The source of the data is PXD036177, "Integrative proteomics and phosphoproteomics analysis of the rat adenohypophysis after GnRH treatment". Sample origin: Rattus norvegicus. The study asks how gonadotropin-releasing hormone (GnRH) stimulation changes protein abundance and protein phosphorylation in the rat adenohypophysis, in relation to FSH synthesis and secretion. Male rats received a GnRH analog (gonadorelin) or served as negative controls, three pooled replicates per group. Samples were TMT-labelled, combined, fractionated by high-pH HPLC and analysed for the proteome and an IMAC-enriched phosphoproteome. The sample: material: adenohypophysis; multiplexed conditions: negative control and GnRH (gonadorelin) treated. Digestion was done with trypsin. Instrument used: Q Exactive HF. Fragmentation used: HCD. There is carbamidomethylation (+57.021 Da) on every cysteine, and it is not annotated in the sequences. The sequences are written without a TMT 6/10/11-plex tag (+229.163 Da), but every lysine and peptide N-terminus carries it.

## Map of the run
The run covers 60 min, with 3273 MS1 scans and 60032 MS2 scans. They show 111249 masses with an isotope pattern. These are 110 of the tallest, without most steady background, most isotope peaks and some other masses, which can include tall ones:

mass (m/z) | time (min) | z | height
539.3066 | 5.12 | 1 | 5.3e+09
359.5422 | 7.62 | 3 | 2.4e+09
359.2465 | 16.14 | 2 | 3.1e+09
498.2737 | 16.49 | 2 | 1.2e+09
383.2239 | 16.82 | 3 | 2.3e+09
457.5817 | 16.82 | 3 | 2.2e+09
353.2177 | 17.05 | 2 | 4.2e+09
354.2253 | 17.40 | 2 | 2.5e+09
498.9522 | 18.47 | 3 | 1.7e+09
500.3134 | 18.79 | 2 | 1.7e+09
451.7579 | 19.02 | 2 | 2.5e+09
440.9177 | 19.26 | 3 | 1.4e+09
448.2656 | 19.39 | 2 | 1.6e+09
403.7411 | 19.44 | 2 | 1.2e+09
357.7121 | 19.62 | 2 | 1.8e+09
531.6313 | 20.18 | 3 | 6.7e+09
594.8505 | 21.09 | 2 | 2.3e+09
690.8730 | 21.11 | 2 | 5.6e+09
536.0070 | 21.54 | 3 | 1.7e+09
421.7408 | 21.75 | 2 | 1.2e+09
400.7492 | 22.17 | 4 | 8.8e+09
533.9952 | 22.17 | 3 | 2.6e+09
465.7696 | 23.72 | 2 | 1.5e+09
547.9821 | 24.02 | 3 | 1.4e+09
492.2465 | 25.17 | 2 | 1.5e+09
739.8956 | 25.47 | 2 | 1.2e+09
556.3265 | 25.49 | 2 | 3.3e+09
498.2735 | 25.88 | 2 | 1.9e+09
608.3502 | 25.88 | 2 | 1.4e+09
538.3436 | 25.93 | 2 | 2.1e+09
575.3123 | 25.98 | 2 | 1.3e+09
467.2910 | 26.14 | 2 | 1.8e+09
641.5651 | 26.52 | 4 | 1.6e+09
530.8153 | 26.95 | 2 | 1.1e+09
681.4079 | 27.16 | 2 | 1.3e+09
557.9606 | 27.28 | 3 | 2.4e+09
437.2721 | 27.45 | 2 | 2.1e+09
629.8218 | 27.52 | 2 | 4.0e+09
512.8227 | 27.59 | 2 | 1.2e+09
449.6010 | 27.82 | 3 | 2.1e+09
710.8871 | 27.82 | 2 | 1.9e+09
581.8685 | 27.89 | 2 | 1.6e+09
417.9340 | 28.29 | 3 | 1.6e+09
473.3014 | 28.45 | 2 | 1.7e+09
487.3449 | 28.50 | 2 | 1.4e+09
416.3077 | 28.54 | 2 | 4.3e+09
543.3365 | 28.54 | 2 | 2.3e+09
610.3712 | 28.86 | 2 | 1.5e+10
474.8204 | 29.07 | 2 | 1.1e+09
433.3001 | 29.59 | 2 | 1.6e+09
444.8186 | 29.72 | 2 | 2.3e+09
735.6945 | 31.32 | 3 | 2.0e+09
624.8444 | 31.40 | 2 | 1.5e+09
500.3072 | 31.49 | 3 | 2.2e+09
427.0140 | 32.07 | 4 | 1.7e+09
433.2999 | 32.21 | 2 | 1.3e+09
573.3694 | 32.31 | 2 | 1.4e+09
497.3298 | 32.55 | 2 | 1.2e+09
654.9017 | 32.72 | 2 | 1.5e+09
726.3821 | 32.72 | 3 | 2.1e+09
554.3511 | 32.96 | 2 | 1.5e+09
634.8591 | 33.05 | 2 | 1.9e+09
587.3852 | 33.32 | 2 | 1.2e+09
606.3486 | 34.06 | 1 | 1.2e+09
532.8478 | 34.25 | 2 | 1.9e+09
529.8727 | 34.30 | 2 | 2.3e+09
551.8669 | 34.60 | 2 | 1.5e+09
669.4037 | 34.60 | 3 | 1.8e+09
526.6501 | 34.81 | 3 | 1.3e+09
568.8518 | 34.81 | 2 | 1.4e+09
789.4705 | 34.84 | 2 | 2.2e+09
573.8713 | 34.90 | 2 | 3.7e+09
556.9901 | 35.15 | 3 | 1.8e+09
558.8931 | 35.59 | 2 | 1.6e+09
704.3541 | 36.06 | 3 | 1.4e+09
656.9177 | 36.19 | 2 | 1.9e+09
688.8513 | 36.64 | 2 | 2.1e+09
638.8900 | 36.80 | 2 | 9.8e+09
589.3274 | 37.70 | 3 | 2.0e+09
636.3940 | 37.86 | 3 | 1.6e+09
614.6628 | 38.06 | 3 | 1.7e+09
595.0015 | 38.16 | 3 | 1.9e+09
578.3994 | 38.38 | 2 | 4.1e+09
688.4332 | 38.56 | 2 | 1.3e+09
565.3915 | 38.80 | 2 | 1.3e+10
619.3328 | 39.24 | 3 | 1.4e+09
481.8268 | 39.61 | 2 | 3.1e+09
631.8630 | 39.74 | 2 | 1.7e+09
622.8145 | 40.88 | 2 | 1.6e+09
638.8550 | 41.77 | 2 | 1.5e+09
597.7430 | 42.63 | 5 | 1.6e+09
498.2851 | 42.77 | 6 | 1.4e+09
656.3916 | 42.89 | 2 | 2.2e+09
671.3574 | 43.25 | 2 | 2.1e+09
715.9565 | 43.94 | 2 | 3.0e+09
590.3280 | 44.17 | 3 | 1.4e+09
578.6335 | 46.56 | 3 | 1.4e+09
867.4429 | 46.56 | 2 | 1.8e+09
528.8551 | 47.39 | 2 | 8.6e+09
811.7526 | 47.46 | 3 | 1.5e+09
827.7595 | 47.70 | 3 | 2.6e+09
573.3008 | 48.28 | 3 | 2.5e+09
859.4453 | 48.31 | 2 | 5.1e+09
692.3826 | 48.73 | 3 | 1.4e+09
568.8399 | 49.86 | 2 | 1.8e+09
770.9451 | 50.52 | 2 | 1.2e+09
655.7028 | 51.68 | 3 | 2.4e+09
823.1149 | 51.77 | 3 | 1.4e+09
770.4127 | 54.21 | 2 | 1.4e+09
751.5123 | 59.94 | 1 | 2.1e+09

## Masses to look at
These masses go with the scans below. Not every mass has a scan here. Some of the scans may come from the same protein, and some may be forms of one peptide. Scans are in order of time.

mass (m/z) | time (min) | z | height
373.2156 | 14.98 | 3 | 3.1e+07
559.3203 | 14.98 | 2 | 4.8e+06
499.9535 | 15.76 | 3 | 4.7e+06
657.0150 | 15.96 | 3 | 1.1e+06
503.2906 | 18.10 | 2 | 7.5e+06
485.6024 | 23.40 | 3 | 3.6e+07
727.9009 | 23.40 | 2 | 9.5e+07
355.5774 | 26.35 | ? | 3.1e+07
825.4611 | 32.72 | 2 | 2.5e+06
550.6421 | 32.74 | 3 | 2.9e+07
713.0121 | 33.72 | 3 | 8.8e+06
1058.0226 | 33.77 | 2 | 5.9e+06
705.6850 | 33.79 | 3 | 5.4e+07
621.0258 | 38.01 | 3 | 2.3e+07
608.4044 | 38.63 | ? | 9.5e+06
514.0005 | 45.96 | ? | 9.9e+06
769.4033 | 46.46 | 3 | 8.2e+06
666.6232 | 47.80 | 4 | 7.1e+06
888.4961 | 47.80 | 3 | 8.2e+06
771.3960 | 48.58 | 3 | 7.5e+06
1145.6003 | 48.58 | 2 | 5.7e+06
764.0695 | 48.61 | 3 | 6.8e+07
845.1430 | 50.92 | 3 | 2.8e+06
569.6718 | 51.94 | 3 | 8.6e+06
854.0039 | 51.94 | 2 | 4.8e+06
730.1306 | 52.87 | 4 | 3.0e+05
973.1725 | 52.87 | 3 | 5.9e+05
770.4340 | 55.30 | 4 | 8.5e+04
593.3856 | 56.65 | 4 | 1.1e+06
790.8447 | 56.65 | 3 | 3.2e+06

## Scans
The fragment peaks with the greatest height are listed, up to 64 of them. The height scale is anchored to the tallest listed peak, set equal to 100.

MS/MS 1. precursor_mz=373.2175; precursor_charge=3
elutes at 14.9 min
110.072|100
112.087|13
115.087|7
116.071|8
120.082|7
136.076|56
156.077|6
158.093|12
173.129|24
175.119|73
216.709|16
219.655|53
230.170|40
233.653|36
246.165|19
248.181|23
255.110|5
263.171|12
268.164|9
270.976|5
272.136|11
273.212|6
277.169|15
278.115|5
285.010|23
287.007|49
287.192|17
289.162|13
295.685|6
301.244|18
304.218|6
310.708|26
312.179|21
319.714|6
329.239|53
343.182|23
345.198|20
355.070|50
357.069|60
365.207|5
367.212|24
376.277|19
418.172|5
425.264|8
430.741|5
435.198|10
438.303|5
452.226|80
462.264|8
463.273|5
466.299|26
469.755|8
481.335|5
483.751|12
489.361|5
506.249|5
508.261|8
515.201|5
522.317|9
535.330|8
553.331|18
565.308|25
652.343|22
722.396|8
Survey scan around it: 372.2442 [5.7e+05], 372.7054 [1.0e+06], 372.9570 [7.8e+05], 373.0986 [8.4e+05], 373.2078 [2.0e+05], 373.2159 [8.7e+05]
What each peak is: y1 = 175.119, y2 = 289.162, y3 = 452.226, y4 = 565.308, y5 = 652.343, b1 = 329.239, b2 = 466.299, b2^2 = 233.653, b3 = 553.331, b3^2 = 277.169, y1-17 = 158.093, y2-17 = 272.136, y3-17 = 435.198, b3-18^2 = 268.164, a1 = 301.244, a2 = 438.303, precursor-18^3 = 367.212, int. YN = 278.115, imm. H = 110.072, imm. R-17 = 112.087, imm. Y = 136.076, tag ion = 230.170
Candidates:
#1 VHSIYNR (confidence 99%)
Source protein: Cleavage stimulation factor subunit 3 (Cstf3, F1M4W7)

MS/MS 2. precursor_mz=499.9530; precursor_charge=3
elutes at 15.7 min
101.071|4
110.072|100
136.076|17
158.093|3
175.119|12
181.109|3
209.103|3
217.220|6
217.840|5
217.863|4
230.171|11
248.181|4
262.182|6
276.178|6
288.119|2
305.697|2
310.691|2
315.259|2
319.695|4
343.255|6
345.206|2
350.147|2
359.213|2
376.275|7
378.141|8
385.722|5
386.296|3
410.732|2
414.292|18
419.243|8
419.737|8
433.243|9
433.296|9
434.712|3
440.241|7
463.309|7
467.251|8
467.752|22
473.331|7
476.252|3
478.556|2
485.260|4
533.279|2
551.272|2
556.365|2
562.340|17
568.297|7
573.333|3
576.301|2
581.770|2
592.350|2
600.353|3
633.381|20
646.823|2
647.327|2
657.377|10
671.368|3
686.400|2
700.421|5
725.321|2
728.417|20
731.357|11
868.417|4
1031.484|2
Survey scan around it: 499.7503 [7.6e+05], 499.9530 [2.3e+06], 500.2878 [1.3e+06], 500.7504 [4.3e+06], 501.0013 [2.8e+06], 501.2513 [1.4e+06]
What each peak is: y1 = 376.275, y2 = 433.296, y3 = 562.340, y4 = 633.381, y5^2 = 385.722, b1 = 359.213, b3 = 600.353, b4 = 657.377, b5 = 728.417, b6^2 = 433.243, b8^2 = 533.279, a5 = 700.421, int. AH-28 = 181.109, int. AH = 209.103, imm. Q = 101.071, imm. H = 110.072, tag ion = 230.171
Candidates:
#1 ELQGAHAEGK (confidence 99%)
Source protein: Phosphoprotein associated with glycosphingolipid-enriched microdomains 1 (Pag1, Q9JM80)
Probable second peptide in the scan: LAHSAEMYHYQHQR, charge 4, m/z 500.75; its peaks: y1 = 175.119, b2 = 414.292, y4 = 568.297, y5 = 731.357, y6 = 868.417, y7 = 1031.484

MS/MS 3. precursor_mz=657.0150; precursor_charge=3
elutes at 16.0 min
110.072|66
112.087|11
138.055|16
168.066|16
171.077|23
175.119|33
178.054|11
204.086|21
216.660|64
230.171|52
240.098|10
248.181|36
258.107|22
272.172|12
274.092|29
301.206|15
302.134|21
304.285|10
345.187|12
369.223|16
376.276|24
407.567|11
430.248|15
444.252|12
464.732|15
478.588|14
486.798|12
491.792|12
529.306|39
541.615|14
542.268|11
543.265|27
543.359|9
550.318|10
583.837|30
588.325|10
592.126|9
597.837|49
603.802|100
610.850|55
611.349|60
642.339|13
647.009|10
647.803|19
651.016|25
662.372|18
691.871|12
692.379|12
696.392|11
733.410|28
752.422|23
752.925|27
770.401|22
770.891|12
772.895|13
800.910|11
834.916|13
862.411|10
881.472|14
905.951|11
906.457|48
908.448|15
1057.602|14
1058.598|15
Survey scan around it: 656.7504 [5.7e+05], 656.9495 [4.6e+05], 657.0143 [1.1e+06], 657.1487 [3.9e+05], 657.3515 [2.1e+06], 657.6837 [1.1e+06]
What each peak is: y1 = 175.119, y2 = 272.172, y3 = 369.223, y16^2 = 770.401, y17^2 = 834.916, b1 = 301.206, b2 = 430.248, b15^2 = 800.910, y6-17 = 662.372, y7-17 = 733.410, precursor-18^3 = 651.016, imm. R-17 = 112.087, tag ion = 230.171
Candidates:
#1 AEGPSSTSSSVAGPRPPR (confidence 90%)
Source protein: Zinc finger protein 580 (Zfp580, D4A235)

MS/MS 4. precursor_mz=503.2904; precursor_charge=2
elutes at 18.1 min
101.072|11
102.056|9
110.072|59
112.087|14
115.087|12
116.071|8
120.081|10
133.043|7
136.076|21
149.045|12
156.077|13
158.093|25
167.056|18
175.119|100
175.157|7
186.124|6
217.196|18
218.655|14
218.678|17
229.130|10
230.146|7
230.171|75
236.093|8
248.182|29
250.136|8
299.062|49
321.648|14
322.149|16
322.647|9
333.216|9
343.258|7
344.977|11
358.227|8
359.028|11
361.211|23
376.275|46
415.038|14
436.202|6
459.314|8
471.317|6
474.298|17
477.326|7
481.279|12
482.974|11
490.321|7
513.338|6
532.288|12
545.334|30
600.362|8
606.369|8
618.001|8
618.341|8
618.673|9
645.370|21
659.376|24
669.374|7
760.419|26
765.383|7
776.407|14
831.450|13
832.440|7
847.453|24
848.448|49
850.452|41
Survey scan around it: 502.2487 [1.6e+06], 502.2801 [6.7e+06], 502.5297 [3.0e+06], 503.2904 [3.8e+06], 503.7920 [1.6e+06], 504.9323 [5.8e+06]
What each peak is: y1 = 175.119, y5 = 532.288, y6 = 645.370, b1 = 361.211, b2 = 474.298, b3 = 545.334, b4 = 659.376, b5 = 760.419, b6 = 831.450, y1-17 = 158.093, y2-17 = 229.130, a1 = 333.216, imm. R-17 = 112.087, tag ion = 230.171
Candidates:
#1 MIANTAR (confidence 98%)
Source protein: Rap guanine nucleotide exchange factor 4 (Rapgef4, D3KR63)

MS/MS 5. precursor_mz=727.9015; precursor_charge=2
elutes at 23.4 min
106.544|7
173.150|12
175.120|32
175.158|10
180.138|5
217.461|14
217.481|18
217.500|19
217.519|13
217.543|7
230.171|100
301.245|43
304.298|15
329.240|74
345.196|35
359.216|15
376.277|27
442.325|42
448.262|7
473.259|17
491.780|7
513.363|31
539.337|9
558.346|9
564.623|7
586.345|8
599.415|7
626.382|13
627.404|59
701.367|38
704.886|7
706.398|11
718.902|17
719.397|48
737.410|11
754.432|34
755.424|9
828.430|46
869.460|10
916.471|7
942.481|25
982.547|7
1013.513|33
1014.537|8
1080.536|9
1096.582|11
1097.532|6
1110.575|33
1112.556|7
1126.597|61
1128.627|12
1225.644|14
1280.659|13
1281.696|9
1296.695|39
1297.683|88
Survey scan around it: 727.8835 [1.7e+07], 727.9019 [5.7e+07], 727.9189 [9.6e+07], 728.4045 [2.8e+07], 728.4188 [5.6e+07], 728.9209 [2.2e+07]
What each peak is: y1 = 376.277, y2 = 539.337, y3 = 626.382, y4 = 754.432, y5 = 869.460, y6 = 982.547, y6^2 = 491.780, y7 = 1096.582, b1 = 359.216, b2 = 473.259, b3 = 586.345, b4 = 701.367, b6 = 916.471, y4-17 = 737.410, a3 = 558.346, precursor-18^2 = 718.902, precursor-17^2 = 719.397, tag ion = 230.171
Candidates:
#1 ENIDQSYK (confidence 99%)
Source protein: Dehydrogenase/reductase 7 (Dhrs7, D4A0T8)
Probable second peptide in the scan: VLANPGNSQVAR, charge 2, m/z 727.92; its peaks: y1 = 175.120, b2 = 442.325, b3 = 513.363, b4 = 627.404, y9 = 942.481, y10 = 1013.513, y11 = 1126.597

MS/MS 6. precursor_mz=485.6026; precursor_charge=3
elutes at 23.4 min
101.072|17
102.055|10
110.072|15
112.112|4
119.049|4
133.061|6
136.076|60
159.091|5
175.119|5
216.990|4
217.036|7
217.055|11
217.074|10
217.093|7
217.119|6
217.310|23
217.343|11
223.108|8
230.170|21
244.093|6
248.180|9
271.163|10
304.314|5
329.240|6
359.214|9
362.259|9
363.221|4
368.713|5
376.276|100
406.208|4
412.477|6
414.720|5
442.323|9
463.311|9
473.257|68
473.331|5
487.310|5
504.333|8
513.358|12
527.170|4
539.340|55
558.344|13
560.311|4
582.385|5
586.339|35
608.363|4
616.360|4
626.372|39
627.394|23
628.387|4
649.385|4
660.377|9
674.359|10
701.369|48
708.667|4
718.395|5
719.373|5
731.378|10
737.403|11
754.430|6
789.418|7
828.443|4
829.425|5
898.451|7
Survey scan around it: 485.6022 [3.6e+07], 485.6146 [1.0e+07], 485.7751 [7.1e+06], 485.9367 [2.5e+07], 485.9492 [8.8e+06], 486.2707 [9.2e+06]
The same neutral mass as scan 5, at another charge and at about the same time. The peaks in common include that scan's b1, b2, b3, b4, y1, y2, y3 and y4.
What each peak is: y1 = 376.276, y2 = 539.340, y3 = 626.372, y4 = 754.430, b1 = 359.214, b2 = 473.257, b3 = 586.339, b4 = 701.369, b5 = 829.425, y3-18 = 608.363, y4-17 = 737.403, y4-18^2 = 368.713, b6-18 = 898.451, a3 = 558.344, int. DQ = 244.093, imm. Q = 101.072, imm. E = 102.055, imm. Y = 136.076, tag ion = 230.170
Candidates:
#1 ENIDQSYK (confidence 99%)
Source protein: Dehydrogenase/reductase 7 (Dhrs7, D4A0T8)

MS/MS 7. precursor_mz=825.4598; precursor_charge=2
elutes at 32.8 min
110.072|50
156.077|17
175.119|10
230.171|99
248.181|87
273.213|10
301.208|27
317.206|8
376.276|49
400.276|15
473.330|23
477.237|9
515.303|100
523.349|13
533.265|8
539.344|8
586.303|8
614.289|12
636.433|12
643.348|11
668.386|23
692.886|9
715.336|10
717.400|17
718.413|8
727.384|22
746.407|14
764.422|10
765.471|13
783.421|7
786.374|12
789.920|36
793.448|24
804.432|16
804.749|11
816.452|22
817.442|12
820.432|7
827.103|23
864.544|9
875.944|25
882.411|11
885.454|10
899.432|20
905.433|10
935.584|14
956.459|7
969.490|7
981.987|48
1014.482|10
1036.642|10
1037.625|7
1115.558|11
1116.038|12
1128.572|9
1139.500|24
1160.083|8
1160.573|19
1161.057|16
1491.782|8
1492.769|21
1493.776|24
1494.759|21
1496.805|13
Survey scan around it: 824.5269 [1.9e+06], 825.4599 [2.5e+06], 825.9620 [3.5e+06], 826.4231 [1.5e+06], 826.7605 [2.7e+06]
What each peak is: y1 = 376.276, y2 = 523.349, y3 = 636.433, y4 = 765.471, y5 = 864.544, y6 = 935.584, y7 = 1036.642, b1 = 317.206, b2 = 477.237, b3 = 614.289, b4 = 715.336, b5 = 786.374, b6 = 885.454, b7 = 1014.482, a3 = 586.303, precursor-18^2 = 816.452, imm. H = 110.072, tag ion = 230.171
Candidates:
#1 SCHTAVELFK (confidence 99%)
Source protein: Protein sel-1 homolog 1 (Sel1l, Q80Z70)

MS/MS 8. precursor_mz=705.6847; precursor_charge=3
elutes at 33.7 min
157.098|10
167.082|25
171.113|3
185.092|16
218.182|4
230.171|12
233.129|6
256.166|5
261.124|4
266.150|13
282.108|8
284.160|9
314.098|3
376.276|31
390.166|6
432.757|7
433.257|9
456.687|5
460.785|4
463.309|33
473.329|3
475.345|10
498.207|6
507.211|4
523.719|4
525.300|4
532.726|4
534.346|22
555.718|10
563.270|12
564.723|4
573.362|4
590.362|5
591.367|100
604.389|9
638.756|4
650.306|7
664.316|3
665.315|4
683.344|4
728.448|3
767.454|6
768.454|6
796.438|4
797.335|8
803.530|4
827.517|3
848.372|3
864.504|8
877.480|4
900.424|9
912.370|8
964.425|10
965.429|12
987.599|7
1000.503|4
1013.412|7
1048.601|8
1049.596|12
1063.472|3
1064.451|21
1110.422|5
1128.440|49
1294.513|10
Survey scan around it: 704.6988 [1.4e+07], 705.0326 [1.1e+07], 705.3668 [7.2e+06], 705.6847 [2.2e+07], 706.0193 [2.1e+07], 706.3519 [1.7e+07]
What each peak is: y1 = 376.276, y2 = 463.309, y3 = 534.346, y4 = 591.367, y8 = 987.599, b3 = 563.270, b4 = 650.306, b5 = 797.335, b6 = 912.370, b7 = 1013.412, b8 = 1128.440, y4-18 = 573.362, b6-64 = 848.372, b8-18 = 1110.422, b10-18 = 1294.513, int. PS-28 = 157.098, int. PS-18 = 167.082, int. LG = 171.113, int. PS = 185.092, int. PSV-18 = 266.150, int. PSV = 284.160, int. PSVLGA = 525.300, tag ion = 230.171
Candidates:
#1 MSDSM[+15.9949]DTDPSVLGASK (confidence 98%)
Source protein: Ras-related protein Rab-3B (Rab3b, Q63941)
Probable second peptide in the scan: M[+15.9949]DATANDVPSPYEVK, charge 3, m/z 704.36; its peaks: y2 = 475.345, y3 = 604.389, b4 = 664.316, y4 = 767.454, y5 = 864.504, b7 = 964.425

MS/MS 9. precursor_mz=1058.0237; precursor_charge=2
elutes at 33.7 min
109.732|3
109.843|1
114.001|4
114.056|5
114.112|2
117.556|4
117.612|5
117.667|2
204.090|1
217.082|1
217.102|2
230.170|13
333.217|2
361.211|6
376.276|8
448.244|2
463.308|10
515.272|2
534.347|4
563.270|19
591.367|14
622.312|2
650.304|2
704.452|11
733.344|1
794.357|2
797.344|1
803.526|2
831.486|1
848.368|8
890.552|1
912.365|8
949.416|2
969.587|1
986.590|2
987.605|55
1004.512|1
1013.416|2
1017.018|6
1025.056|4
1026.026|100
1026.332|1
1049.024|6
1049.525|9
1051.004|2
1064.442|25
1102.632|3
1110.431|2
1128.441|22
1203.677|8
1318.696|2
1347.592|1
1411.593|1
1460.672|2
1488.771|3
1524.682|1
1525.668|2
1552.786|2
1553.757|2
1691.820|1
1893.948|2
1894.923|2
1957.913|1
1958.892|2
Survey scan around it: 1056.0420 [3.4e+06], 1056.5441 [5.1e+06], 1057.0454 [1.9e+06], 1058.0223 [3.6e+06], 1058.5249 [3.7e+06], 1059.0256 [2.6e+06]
The same neutral mass as scan 8, in a different charge state and at about the same time. Shared peaks include that scan's b6, b7, b8, y1, y2, y3, y4 and y8.
What each peak is: y1 = 376.276, y2 = 463.308, y3 = 534.347, y4 = 591.367, y5 = 704.452, y6 = 803.526, y7 = 890.552, y8 = 987.605, y9 = 1102.632, y10 = 1203.677, y11 = 1318.696, y13 = 1552.786, b1 = 361.211, b2 = 448.244, b3 = 563.270, b4 = 650.304, b5 = 797.344, b6 = 912.365, b7 = 1013.416, b8 = 1128.441, b11 = 1411.593, b12 = 1524.682, y8-18 = 969.587, y13-64 = 1488.771, b5-64 = 733.344, b6-64 = 848.368, b7-64 = 949.416, b8-64 = 1064.442, b8-18 = 1110.431, b11-64 = 1347.592, b12-64 = 1460.672, a1 = 333.217, a4 = 622.312, precursor-64^2 = 1026.026, precursor-18^2 = 1049.024, int. DT = 217.082, tag ion = 230.170, precursor-18^2 iso1 = 1049.525
Candidates:
#1 MSDSM[+15.9949]DTDPSVLGASK (confidence 99%)
Source protein: Ras-related protein Rab-3B (Rab3b, Q63941)

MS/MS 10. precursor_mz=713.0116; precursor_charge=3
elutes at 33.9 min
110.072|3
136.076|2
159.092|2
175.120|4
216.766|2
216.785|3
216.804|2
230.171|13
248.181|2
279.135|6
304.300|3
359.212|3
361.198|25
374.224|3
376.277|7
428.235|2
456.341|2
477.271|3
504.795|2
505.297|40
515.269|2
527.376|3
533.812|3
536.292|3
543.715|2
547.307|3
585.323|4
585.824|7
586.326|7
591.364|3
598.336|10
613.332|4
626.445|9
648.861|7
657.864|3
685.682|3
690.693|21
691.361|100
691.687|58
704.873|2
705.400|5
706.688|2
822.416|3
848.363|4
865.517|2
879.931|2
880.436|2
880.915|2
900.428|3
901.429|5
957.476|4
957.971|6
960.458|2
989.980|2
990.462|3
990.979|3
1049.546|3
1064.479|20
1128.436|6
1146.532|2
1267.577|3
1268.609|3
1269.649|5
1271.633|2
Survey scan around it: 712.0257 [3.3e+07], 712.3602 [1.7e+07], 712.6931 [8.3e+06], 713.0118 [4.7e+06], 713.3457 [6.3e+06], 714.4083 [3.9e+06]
What each peak is: nothing assigned
Candidates: no peptide assigned

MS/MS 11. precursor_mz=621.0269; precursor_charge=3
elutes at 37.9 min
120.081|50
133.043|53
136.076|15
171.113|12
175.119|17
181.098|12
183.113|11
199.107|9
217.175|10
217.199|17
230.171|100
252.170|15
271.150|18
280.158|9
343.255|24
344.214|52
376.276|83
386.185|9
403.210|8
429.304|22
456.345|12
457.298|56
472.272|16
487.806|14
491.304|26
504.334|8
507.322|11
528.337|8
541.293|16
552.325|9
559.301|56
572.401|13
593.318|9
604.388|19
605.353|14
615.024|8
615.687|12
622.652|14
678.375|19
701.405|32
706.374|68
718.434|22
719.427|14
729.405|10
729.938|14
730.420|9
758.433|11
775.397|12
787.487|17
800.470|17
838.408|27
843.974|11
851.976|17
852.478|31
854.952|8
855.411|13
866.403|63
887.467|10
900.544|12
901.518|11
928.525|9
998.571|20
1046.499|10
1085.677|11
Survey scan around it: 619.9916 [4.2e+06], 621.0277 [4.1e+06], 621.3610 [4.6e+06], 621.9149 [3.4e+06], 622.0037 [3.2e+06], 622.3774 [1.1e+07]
What each peak is: y1 = 175.119, y3 = 403.210, y6^2 = 487.806, y7^2 = 552.325, b1 = 344.214, b3 = 528.337, b5 = 758.433, b6 = 887.467, b9^2 = 729.938, b11^2 = 843.974, y3-17 = 386.185, precursor-18^3 = 615.024, tag ion = 230.171
Candidates:
#1 NALTEELTKPMR (confidence 85%)
#2 something else (confidence 15%)
Source protein: Dehydrogenase/reductase 7 (Dhrs7, D4A0T8)

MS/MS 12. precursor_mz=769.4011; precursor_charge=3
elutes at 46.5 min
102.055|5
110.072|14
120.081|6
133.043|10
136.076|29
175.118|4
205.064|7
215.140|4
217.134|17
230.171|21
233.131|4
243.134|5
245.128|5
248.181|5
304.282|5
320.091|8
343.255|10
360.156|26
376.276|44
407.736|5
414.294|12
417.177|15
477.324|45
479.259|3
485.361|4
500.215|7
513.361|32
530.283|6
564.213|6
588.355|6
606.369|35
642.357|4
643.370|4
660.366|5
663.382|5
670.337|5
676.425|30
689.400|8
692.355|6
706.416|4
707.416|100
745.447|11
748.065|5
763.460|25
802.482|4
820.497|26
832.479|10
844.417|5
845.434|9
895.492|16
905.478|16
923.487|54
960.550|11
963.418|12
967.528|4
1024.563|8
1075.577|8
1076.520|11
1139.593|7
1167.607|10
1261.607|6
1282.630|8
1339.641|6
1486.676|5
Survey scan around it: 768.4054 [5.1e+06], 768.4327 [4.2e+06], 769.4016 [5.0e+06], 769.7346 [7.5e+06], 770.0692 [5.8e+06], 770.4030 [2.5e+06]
What each peak is: y1 = 376.276, y2 = 477.324, y3 = 606.369, y4 = 707.416, y5 = 820.497, y6 = 967.528, y7 = 1024.563, y8 = 1139.593, y10^2 = 692.355, b1 = 343.255, b2 = 414.294, b3 = 513.361, b4 = 676.425, b5 = 763.460, b6 = 923.487, b8 = 1167.607, b9 = 1282.630, b10 = 1339.641, b11 = 1486.676, y3-18 = 588.355, y4-18 = 689.400, y5-18 = 802.482, b5-18 = 745.447, b6-18 = 905.478, a3 = 485.361, a6 = 895.492, precursor-64^3 = 748.065, int. GM[+15.9949] = 205.064, int. IT = 215.140, int. PF-28 = 217.134, int. PF = 245.128, int. DGM[+15.9949] = 320.091, int. PFD = 360.156, int. PFDG = 417.177, int. PFDGM[+15.9949] = 564.213, imm. E = 102.055, imm. F = 120.081, imm. C(cam) = 133.043, imm. Y = 136.076, tag ion = 230.171
Candidates:
#1 IAVYSCPFDGM[+15.9949]ITETK (confidence 99%)
Source protein: T-complex protein 1 subunit theta (Cct8, D4ACB8)

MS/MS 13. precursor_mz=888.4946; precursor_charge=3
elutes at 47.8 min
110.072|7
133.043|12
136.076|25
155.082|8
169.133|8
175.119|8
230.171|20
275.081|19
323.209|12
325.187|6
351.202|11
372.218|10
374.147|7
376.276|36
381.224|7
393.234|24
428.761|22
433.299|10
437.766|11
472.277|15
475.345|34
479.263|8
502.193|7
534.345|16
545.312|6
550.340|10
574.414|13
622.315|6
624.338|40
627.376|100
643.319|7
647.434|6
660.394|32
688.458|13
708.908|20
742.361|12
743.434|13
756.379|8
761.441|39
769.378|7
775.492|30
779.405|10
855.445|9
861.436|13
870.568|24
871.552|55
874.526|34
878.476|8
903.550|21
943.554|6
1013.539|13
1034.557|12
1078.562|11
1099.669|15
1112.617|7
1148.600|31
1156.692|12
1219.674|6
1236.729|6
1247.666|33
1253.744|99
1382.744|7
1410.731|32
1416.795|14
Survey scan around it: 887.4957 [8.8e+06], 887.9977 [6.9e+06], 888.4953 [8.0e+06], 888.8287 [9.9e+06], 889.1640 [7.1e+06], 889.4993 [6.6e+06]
What each peak is: y1 = 376.276, y2 = 475.345, y3 = 574.414, y4 = 688.458, y5 = 775.492, y6 = 903.550, y8 = 1099.669, y8^2 = 550.340, y9 = 1156.692, y10 = 1253.744, y10^2 = 627.376, y11^2 = 708.908, b1 = 393.234, b4 = 660.394, b5 = 761.441, b6 = 874.526, b7 = 1034.557, b8 = 1148.600, b9 = 1247.666, b10 = 1410.731, y10-17 = 1236.729, b2-18 = 472.277, b5-18 = 743.434, a9 = 1219.674, a10 = 1382.744, int. PG = 155.082, int. CN = 275.081, int. PVQ = 325.187, int. PGPV = 351.202, int. CNV = 374.147, int. PGPVQ = 479.263, imm. C(cam) = 133.043, imm. Y = 136.076, tag ion = 230.171
Candidates:
#1 YPGITLCNVYPGPVQSNVVK (confidence 99%)
Source protein: Dehydrogenase/reductase 7 (Dhrs7, D4A0T8)

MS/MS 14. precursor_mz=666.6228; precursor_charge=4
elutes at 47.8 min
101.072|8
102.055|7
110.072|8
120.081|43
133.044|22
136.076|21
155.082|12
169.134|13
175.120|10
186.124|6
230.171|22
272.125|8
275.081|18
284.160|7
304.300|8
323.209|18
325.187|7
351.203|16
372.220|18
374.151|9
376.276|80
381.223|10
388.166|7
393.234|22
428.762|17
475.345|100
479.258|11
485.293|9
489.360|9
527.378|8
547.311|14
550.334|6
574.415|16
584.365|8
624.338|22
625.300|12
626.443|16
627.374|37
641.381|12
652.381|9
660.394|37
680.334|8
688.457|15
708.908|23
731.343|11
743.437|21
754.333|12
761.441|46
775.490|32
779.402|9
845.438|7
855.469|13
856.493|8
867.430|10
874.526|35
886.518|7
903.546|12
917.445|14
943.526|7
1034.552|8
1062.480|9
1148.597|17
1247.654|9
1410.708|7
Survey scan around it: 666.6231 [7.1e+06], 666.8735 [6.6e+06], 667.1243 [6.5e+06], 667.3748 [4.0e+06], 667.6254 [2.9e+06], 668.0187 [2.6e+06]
Same neutral mass as scan 13, in a different charge state and at about the same time. Shared peaks include scan 13's y2, y3, y4, y5, y6, y8^2, y10^2 and y11^2.
What each peak is: y1 = 376.276, y2 = 475.345, y3 = 574.415, y4 = 688.457, y5 = 775.490, y6 = 903.546, y8^2 = 550.334, y10^2 = 627.374, y11^2 = 708.908, b1 = 393.234, b3 = 547.311, b4 = 660.394, b5 = 761.441, b6 = 874.526, b7 = 1034.552, b8 = 1148.597, y6-17 = 886.518, b5-18 = 743.437, int. PG = 155.082, int. CN = 275.081, int. PVQ = 325.187, int. PGPV = 351.203, int. CNV = 374.151, int. LCN = 388.166, imm. Q = 101.072, imm. C(cam) = 133.044, imm. Y = 136.076, tag ion = 230.171
Candidates:
#1 YPGITLCNVYPGPVQSNVVK (confidence 99%)
Source protein: Dehydrogenase/reductase 7 (Dhrs7, D4A0T8)

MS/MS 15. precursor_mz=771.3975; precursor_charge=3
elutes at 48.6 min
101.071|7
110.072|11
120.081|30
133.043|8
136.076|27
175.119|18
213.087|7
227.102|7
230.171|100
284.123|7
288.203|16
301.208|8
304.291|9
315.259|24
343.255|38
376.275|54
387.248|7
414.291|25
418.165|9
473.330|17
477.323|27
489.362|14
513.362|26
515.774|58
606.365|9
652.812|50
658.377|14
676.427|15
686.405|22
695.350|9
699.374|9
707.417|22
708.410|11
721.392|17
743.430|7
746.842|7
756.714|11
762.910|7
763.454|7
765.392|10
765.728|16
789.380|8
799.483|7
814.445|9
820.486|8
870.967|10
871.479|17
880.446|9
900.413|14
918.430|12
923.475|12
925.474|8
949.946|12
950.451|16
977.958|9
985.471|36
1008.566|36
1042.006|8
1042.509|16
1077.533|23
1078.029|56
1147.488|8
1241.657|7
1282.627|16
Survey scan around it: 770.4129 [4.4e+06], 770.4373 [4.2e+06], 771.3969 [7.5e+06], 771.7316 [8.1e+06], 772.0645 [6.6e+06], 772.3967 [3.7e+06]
Relative to scan 12, the neutral mass is about 5.99 Da heavier. Shared peaks include that scan's b4, b5, b6, y1, y2, y3, y4 and y5. Moved by the same mass, divided by the ion's charge: that scan's y10^2 to 695.350.
What each peak is: y1 = 376.275, y2 = 477.323, y3 = 606.365, y4 = 707.417, y5 = 820.486, y7 = 1008.566, y10^2 = 695.350, y13^2 = 900.413, y14^2 = 949.946, y15^2 = 985.471, b1 = 343.255, b2 = 414.291, b3 = 513.362, b4 = 676.427, b5 = 763.454, b6 = 923.475, a1 = 315.259, precursor-18^3 = 765.392, precursor-17^3 = 765.728, imm. F = 120.081, imm. C(cam) = 133.043, imm. Y = 136.076, tag ion = 230.171, y14^2 iso1 = 950.451
Candidates:
#1 IAVYSCPFDGMITETK + a sodium ion in place of a proton (+21.982 Da) (site open) (confidence 90%)
Source protein: T-complex protein 1 subunit theta (Cct8, D4ACB8)

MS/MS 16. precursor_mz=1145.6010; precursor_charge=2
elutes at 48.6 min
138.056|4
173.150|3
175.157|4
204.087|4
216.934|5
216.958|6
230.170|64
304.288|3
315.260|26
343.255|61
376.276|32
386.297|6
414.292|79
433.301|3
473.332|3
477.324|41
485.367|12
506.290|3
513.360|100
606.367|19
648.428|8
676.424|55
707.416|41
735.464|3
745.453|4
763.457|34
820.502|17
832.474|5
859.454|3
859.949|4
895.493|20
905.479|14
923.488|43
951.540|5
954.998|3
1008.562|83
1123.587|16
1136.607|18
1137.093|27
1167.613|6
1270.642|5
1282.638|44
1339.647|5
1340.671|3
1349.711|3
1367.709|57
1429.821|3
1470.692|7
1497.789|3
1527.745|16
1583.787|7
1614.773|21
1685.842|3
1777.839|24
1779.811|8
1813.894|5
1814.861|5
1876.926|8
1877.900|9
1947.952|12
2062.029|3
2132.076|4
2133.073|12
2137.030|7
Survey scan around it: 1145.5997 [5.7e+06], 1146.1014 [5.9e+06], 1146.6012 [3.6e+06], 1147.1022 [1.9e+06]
Against scan 12, the neutral mass is about 15.99 Da lighter. The peaks in common include that scan's b8, b9, b10, y1, y2, y3, y4 and y5. Moved by the same mass: scan 12's b11 to 1470.692, y6 to 951.540, y7 to 1008.562, y8 to 1123.587.
What each peak is: y1 = 376.276, y2 = 477.324, y3 = 606.367, y4 = 707.416, y5 = 820.502, y6 = 951.540, y7 = 1008.562, y8 = 1123.587, y10 = 1367.709, y11 = 1527.745, y12 = 1614.773, y13 = 1777.839, y15 = 1947.952, b1 = 343.255, b2 = 414.292, b3 = 513.360, b4 = 676.424, b5 = 763.457, b6 = 923.488, b8 = 1167.613, b9 = 1282.638, b10 = 1339.647, b11 = 1470.692, b12 = 1583.787, y10-18 = 1349.711, b5-18 = 745.453, b6-18 = 905.479, a1 = 315.260, a2 = 386.297, a3 = 485.367, a4 = 648.428, a5 = 735.464, a6 = 895.493, precursor-17^2 = 1137.093, tag ion = 230.170
Candidates:
#1 IAVYSCPFDGMITETK (confidence 99%)
Source protein: T-complex protein 1 subunit theta (Cct8, D4ACB8)

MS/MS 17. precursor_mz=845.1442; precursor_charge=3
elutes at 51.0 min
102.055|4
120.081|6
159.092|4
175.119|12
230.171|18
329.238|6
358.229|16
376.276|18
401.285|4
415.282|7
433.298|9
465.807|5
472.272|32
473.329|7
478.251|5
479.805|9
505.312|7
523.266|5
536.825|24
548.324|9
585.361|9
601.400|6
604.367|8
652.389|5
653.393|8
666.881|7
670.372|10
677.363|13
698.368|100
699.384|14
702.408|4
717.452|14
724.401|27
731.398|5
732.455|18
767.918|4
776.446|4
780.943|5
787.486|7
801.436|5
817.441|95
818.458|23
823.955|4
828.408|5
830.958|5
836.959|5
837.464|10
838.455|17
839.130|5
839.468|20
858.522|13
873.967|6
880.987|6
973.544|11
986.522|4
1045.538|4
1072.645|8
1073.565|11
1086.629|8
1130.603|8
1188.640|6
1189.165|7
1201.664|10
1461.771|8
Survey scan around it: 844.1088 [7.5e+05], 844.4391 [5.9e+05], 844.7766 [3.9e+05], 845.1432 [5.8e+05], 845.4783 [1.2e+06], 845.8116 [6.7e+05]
What each peak is: y1 = 175.119, y3 = 401.285, y5 = 601.400, y6 = 787.486, y7 = 858.522, y8 = 973.544, y9 = 1086.629, y10 = 1201.664, y12 = 1461.771, y12^2 = 731.398, b3^2 = 415.282, b4^2 = 479.805, b5 = 1072.645, b5^2 = 536.825, b6^2 = 585.361, b7^2 = 666.881, b8^2 = 724.401, b9^2 = 780.943, b10^2 = 838.455, b11^2 = 873.967, precursor-18^3 = 839.130, precursor-17^3 = 839.468, imm. E = 102.055, imm. W = 159.092, tag ion = 230.171
Candidates:
#1 KLEENPYDLDAWSILIR (confidence 99%)
Source protein: Cleavage stimulation factor subunit 3 (Cstf3, F1M4W7)

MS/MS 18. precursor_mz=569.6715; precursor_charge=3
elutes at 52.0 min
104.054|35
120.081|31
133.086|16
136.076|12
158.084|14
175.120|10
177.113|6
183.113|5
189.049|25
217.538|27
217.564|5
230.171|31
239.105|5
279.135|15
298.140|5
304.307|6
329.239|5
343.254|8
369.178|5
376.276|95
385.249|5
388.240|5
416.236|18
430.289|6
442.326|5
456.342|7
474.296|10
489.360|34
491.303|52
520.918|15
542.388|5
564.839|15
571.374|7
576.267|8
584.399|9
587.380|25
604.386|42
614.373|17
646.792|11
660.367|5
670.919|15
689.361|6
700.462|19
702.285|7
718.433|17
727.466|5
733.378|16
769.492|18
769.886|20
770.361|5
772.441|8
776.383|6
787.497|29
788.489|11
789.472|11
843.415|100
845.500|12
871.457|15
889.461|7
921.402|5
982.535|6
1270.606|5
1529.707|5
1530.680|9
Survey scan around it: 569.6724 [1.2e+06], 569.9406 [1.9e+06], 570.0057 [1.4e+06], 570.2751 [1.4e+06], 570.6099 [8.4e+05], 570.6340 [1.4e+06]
What each peak is: y1 = 376.276, y2 = 489.360, y3 = 604.386, y4 = 718.433, y5 = 789.472, b1 = 343.254, b2 = 474.296, b3 = 587.380, b4 = 700.462, b5 = 787.497, y5-17 = 772.441, b5-18 = 769.492, imm. M = 104.054, tag ion = 230.171
Candidates:
#1 LMLISMANDLK (confidence 99%)
Source protein: Dehydrogenase/reductase 7 (Dhrs7, D4A0T8)

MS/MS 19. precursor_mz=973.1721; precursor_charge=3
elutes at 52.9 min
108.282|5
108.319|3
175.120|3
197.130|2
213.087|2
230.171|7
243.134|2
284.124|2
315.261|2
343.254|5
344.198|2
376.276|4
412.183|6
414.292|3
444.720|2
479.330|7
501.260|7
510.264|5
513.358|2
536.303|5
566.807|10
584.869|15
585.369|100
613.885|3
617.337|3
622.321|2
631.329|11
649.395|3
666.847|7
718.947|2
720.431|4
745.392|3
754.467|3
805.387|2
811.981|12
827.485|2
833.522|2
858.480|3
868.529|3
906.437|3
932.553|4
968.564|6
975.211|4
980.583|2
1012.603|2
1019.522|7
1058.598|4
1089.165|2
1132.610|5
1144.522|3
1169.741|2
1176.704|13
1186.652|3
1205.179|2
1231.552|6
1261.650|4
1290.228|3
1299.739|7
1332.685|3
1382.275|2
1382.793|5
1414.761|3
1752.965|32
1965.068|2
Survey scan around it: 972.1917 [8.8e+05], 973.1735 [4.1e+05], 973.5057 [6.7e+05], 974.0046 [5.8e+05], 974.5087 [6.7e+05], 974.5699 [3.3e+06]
What each peak is: y1 = 376.276, y2 = 536.303, y3 = 649.395, y4 = 720.431, y5 = 833.522, y6 = 980.583, y8 = 1176.704, b8 = 1144.522, b9 = 1231.552, tag ion = 230.171
Candidates:
#1 FYDM[+15.9949]AAEASPDAQVPVFLALCK (confidence 90%)
Source protein: Protein sel-1 homolog 1 (Sel1l, Q80Z70)

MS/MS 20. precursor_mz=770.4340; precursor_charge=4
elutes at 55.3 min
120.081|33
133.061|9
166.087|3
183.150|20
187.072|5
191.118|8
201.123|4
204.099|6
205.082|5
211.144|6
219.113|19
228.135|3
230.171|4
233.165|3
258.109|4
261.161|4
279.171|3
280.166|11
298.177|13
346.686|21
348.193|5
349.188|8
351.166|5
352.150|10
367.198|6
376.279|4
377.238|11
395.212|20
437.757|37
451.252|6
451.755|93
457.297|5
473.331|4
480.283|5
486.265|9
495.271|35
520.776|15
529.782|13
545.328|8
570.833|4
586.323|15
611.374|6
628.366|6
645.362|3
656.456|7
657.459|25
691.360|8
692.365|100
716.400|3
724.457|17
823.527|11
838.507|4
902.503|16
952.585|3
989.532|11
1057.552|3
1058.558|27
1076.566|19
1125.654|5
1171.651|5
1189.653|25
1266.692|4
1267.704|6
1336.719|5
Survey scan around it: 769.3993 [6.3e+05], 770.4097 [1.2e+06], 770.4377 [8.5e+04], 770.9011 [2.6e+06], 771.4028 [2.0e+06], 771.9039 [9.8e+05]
What each peak is: nothing assigned
Candidates: no peptide assigned

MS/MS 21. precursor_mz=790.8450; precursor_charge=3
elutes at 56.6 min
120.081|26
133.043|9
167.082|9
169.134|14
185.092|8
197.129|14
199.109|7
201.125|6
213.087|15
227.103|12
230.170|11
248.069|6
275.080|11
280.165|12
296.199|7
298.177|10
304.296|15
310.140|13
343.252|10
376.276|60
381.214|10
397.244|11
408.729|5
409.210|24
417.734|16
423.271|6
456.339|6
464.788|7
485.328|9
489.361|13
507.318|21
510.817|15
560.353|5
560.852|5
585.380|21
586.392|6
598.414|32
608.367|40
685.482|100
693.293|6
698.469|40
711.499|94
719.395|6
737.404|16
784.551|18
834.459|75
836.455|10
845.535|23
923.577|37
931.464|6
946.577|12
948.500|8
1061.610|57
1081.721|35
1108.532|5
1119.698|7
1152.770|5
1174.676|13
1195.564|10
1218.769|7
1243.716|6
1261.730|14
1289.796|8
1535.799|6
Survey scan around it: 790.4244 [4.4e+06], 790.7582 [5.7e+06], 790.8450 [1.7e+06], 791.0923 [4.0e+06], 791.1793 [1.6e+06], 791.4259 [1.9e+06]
What each peak is: y1 = 376.276, y2 = 489.361, y4 = 685.482, y5 = 784.551, y8 = 1081.721, b1 = 343.252, b3 = 485.328, b4 = 598.414, b5 = 711.499, b7 = 923.577, b9 = 1119.698, b10 = 1218.769, b11 = 1289.796, int. PSI-18 = 280.165, int. PVV = 296.199, int. PSI = 298.177, int. PDP = 310.140, int. PSIV = 397.244, int. PDPV = 409.210, tag ion = 230.170
Candidates:
#1 LAAIIPDPVVAPSIVPVLK (confidence 99%)
Source protein: Cleavage stimulation factor subunit 3 (Cstf3, F1M4W7)
Probable second peptide in the scan: LLELFTDLSCNPETMK, charge 3, m/z 790.42; its peaks: b2 = 456.339, y2 = 507.318, b3 = 585.380, y3 = 608.367, b4 = 698.469, y4 = 737.404, y5 = 834.459, b5 = 845.535, b6 = 946.577, y6 = 948.500, b7 = 1061.610, y7 = 1108.532, y8 = 1195.564, b9 = 1261.730, b11 = 1535.799

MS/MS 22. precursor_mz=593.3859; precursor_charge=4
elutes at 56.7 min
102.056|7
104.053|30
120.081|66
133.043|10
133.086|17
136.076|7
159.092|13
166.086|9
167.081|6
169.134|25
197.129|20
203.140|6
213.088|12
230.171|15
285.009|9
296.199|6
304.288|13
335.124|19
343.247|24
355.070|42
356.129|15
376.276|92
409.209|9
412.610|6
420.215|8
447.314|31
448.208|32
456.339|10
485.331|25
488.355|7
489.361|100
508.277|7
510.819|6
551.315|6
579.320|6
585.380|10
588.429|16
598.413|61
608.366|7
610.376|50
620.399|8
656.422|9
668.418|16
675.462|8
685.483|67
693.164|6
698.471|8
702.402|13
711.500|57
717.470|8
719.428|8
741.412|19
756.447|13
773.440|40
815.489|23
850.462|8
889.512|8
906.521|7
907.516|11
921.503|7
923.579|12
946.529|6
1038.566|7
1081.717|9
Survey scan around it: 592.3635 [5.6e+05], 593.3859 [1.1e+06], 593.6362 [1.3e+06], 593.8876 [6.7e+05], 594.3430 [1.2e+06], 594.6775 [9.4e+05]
Same neutral mass as scan 21, at another charge and at about the same time. The peaks in common include that scan's b3, b4, b5, b7, y1, y2, y4 and y8.
What each peak is: y1 = 376.276, y2 = 489.361, y3 = 588.429, y4 = 685.483, y8 = 1081.717, b3 = 485.331, b4 = 598.413, b5 = 711.500, b7 = 923.579, int. PVV = 296.199, int. PDPV = 409.209, int. PDPVV = 508.277, tag ion = 230.171
Candidates:
#1 LAAIIPDPVVAPSIVPVLK (confidence 99%)
Source protein: Cleavage stimulation factor subunit 3 (Cstf3, F1M4W7)

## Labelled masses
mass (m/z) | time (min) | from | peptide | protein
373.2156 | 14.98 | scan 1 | VHSIYNR | Cstf3
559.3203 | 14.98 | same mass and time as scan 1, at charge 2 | VHSIYNR | Cstf3
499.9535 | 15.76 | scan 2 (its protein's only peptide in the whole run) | ELQGAHAEGK | Pag1 (rests on one peptide)
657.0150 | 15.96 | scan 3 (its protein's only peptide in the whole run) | AEGPSSTSSSVAGPRPPR | Zfp580 (rests on one peptide)
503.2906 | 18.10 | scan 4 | MIANTAR | Rapgef4
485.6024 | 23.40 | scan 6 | ENIDQSYK | Dhrs7
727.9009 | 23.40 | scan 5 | ENIDQSYK | Dhrs7
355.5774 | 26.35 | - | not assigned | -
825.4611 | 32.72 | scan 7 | SCHTAVELFK | Sel1l
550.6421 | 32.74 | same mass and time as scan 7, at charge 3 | SCHTAVELFK | Sel1l
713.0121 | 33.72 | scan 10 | not assigned | -
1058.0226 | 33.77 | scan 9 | MSDSM[+15.9949]DTDPSVLGASK | Rab3b
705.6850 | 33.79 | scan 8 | MSDSM[+15.9949]DTDPSVLGASK | Rab3b
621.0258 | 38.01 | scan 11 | NALTEELTKPMR | Dhrs7
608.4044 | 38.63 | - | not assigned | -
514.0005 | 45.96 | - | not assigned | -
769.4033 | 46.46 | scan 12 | IAVYSCPFDGM[+15.9949]ITETK | Cct8
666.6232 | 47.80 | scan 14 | YPGITLCNVYPGPVQSNVVK | Dhrs7
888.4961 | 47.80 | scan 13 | YPGITLCNVYPGPVQSNVVK | Dhrs7
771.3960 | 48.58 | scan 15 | IAVYSCPFDGMITETK with a sodium ion in place of a proton (+21.982 Da); the site is not settled | Cct8
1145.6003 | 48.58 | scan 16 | IAVYSCPFDGMITETK | Cct8
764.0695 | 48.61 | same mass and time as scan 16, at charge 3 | IAVYSCPFDGMITETK | Cct8
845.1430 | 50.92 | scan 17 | KLEENPYDLDAWSILIR | Cstf3
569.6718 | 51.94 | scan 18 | LMLISMANDLK | Dhrs7
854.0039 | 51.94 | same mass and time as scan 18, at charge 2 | LMLISMANDLK | Dhrs7
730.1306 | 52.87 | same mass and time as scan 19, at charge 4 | FYDM[+15.9949]AAEASPDAQVPVFLALCK | Sel1l
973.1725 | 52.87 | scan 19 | FYDM[+15.9949]AAEASPDAQVPVFLALCK | Sel1l
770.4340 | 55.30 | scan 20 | not assigned | -
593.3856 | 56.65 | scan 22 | LAAIIPDPVVAPSIVPVLK | Cstf3
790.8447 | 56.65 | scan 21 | LAAIIPDPVVAPSIVPVLK | Cstf3

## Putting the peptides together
- Scans 1, 17, 21 and 22: 3 peptides of Cleavage stimulation factor subunit 3 (Cstf3, F1M4W7). These scans cover residues 24-40, 359-365 and 554-572 of its 717 residues.
- Scans 5, 6, 11, 13, 14 and 18: 4 peptides of Dehydrogenase/reductase 7 (Dhrs7, D4A0T8). These scans cover residues 224-263 and 272-282 of its 338 residues.
- Scans 7 and 19: 2 peptides of Protein sel-1 homolog 1 (Sel1l, Q80Z70). These scans cover residues 538-547 and 690-711 of its 794 residues.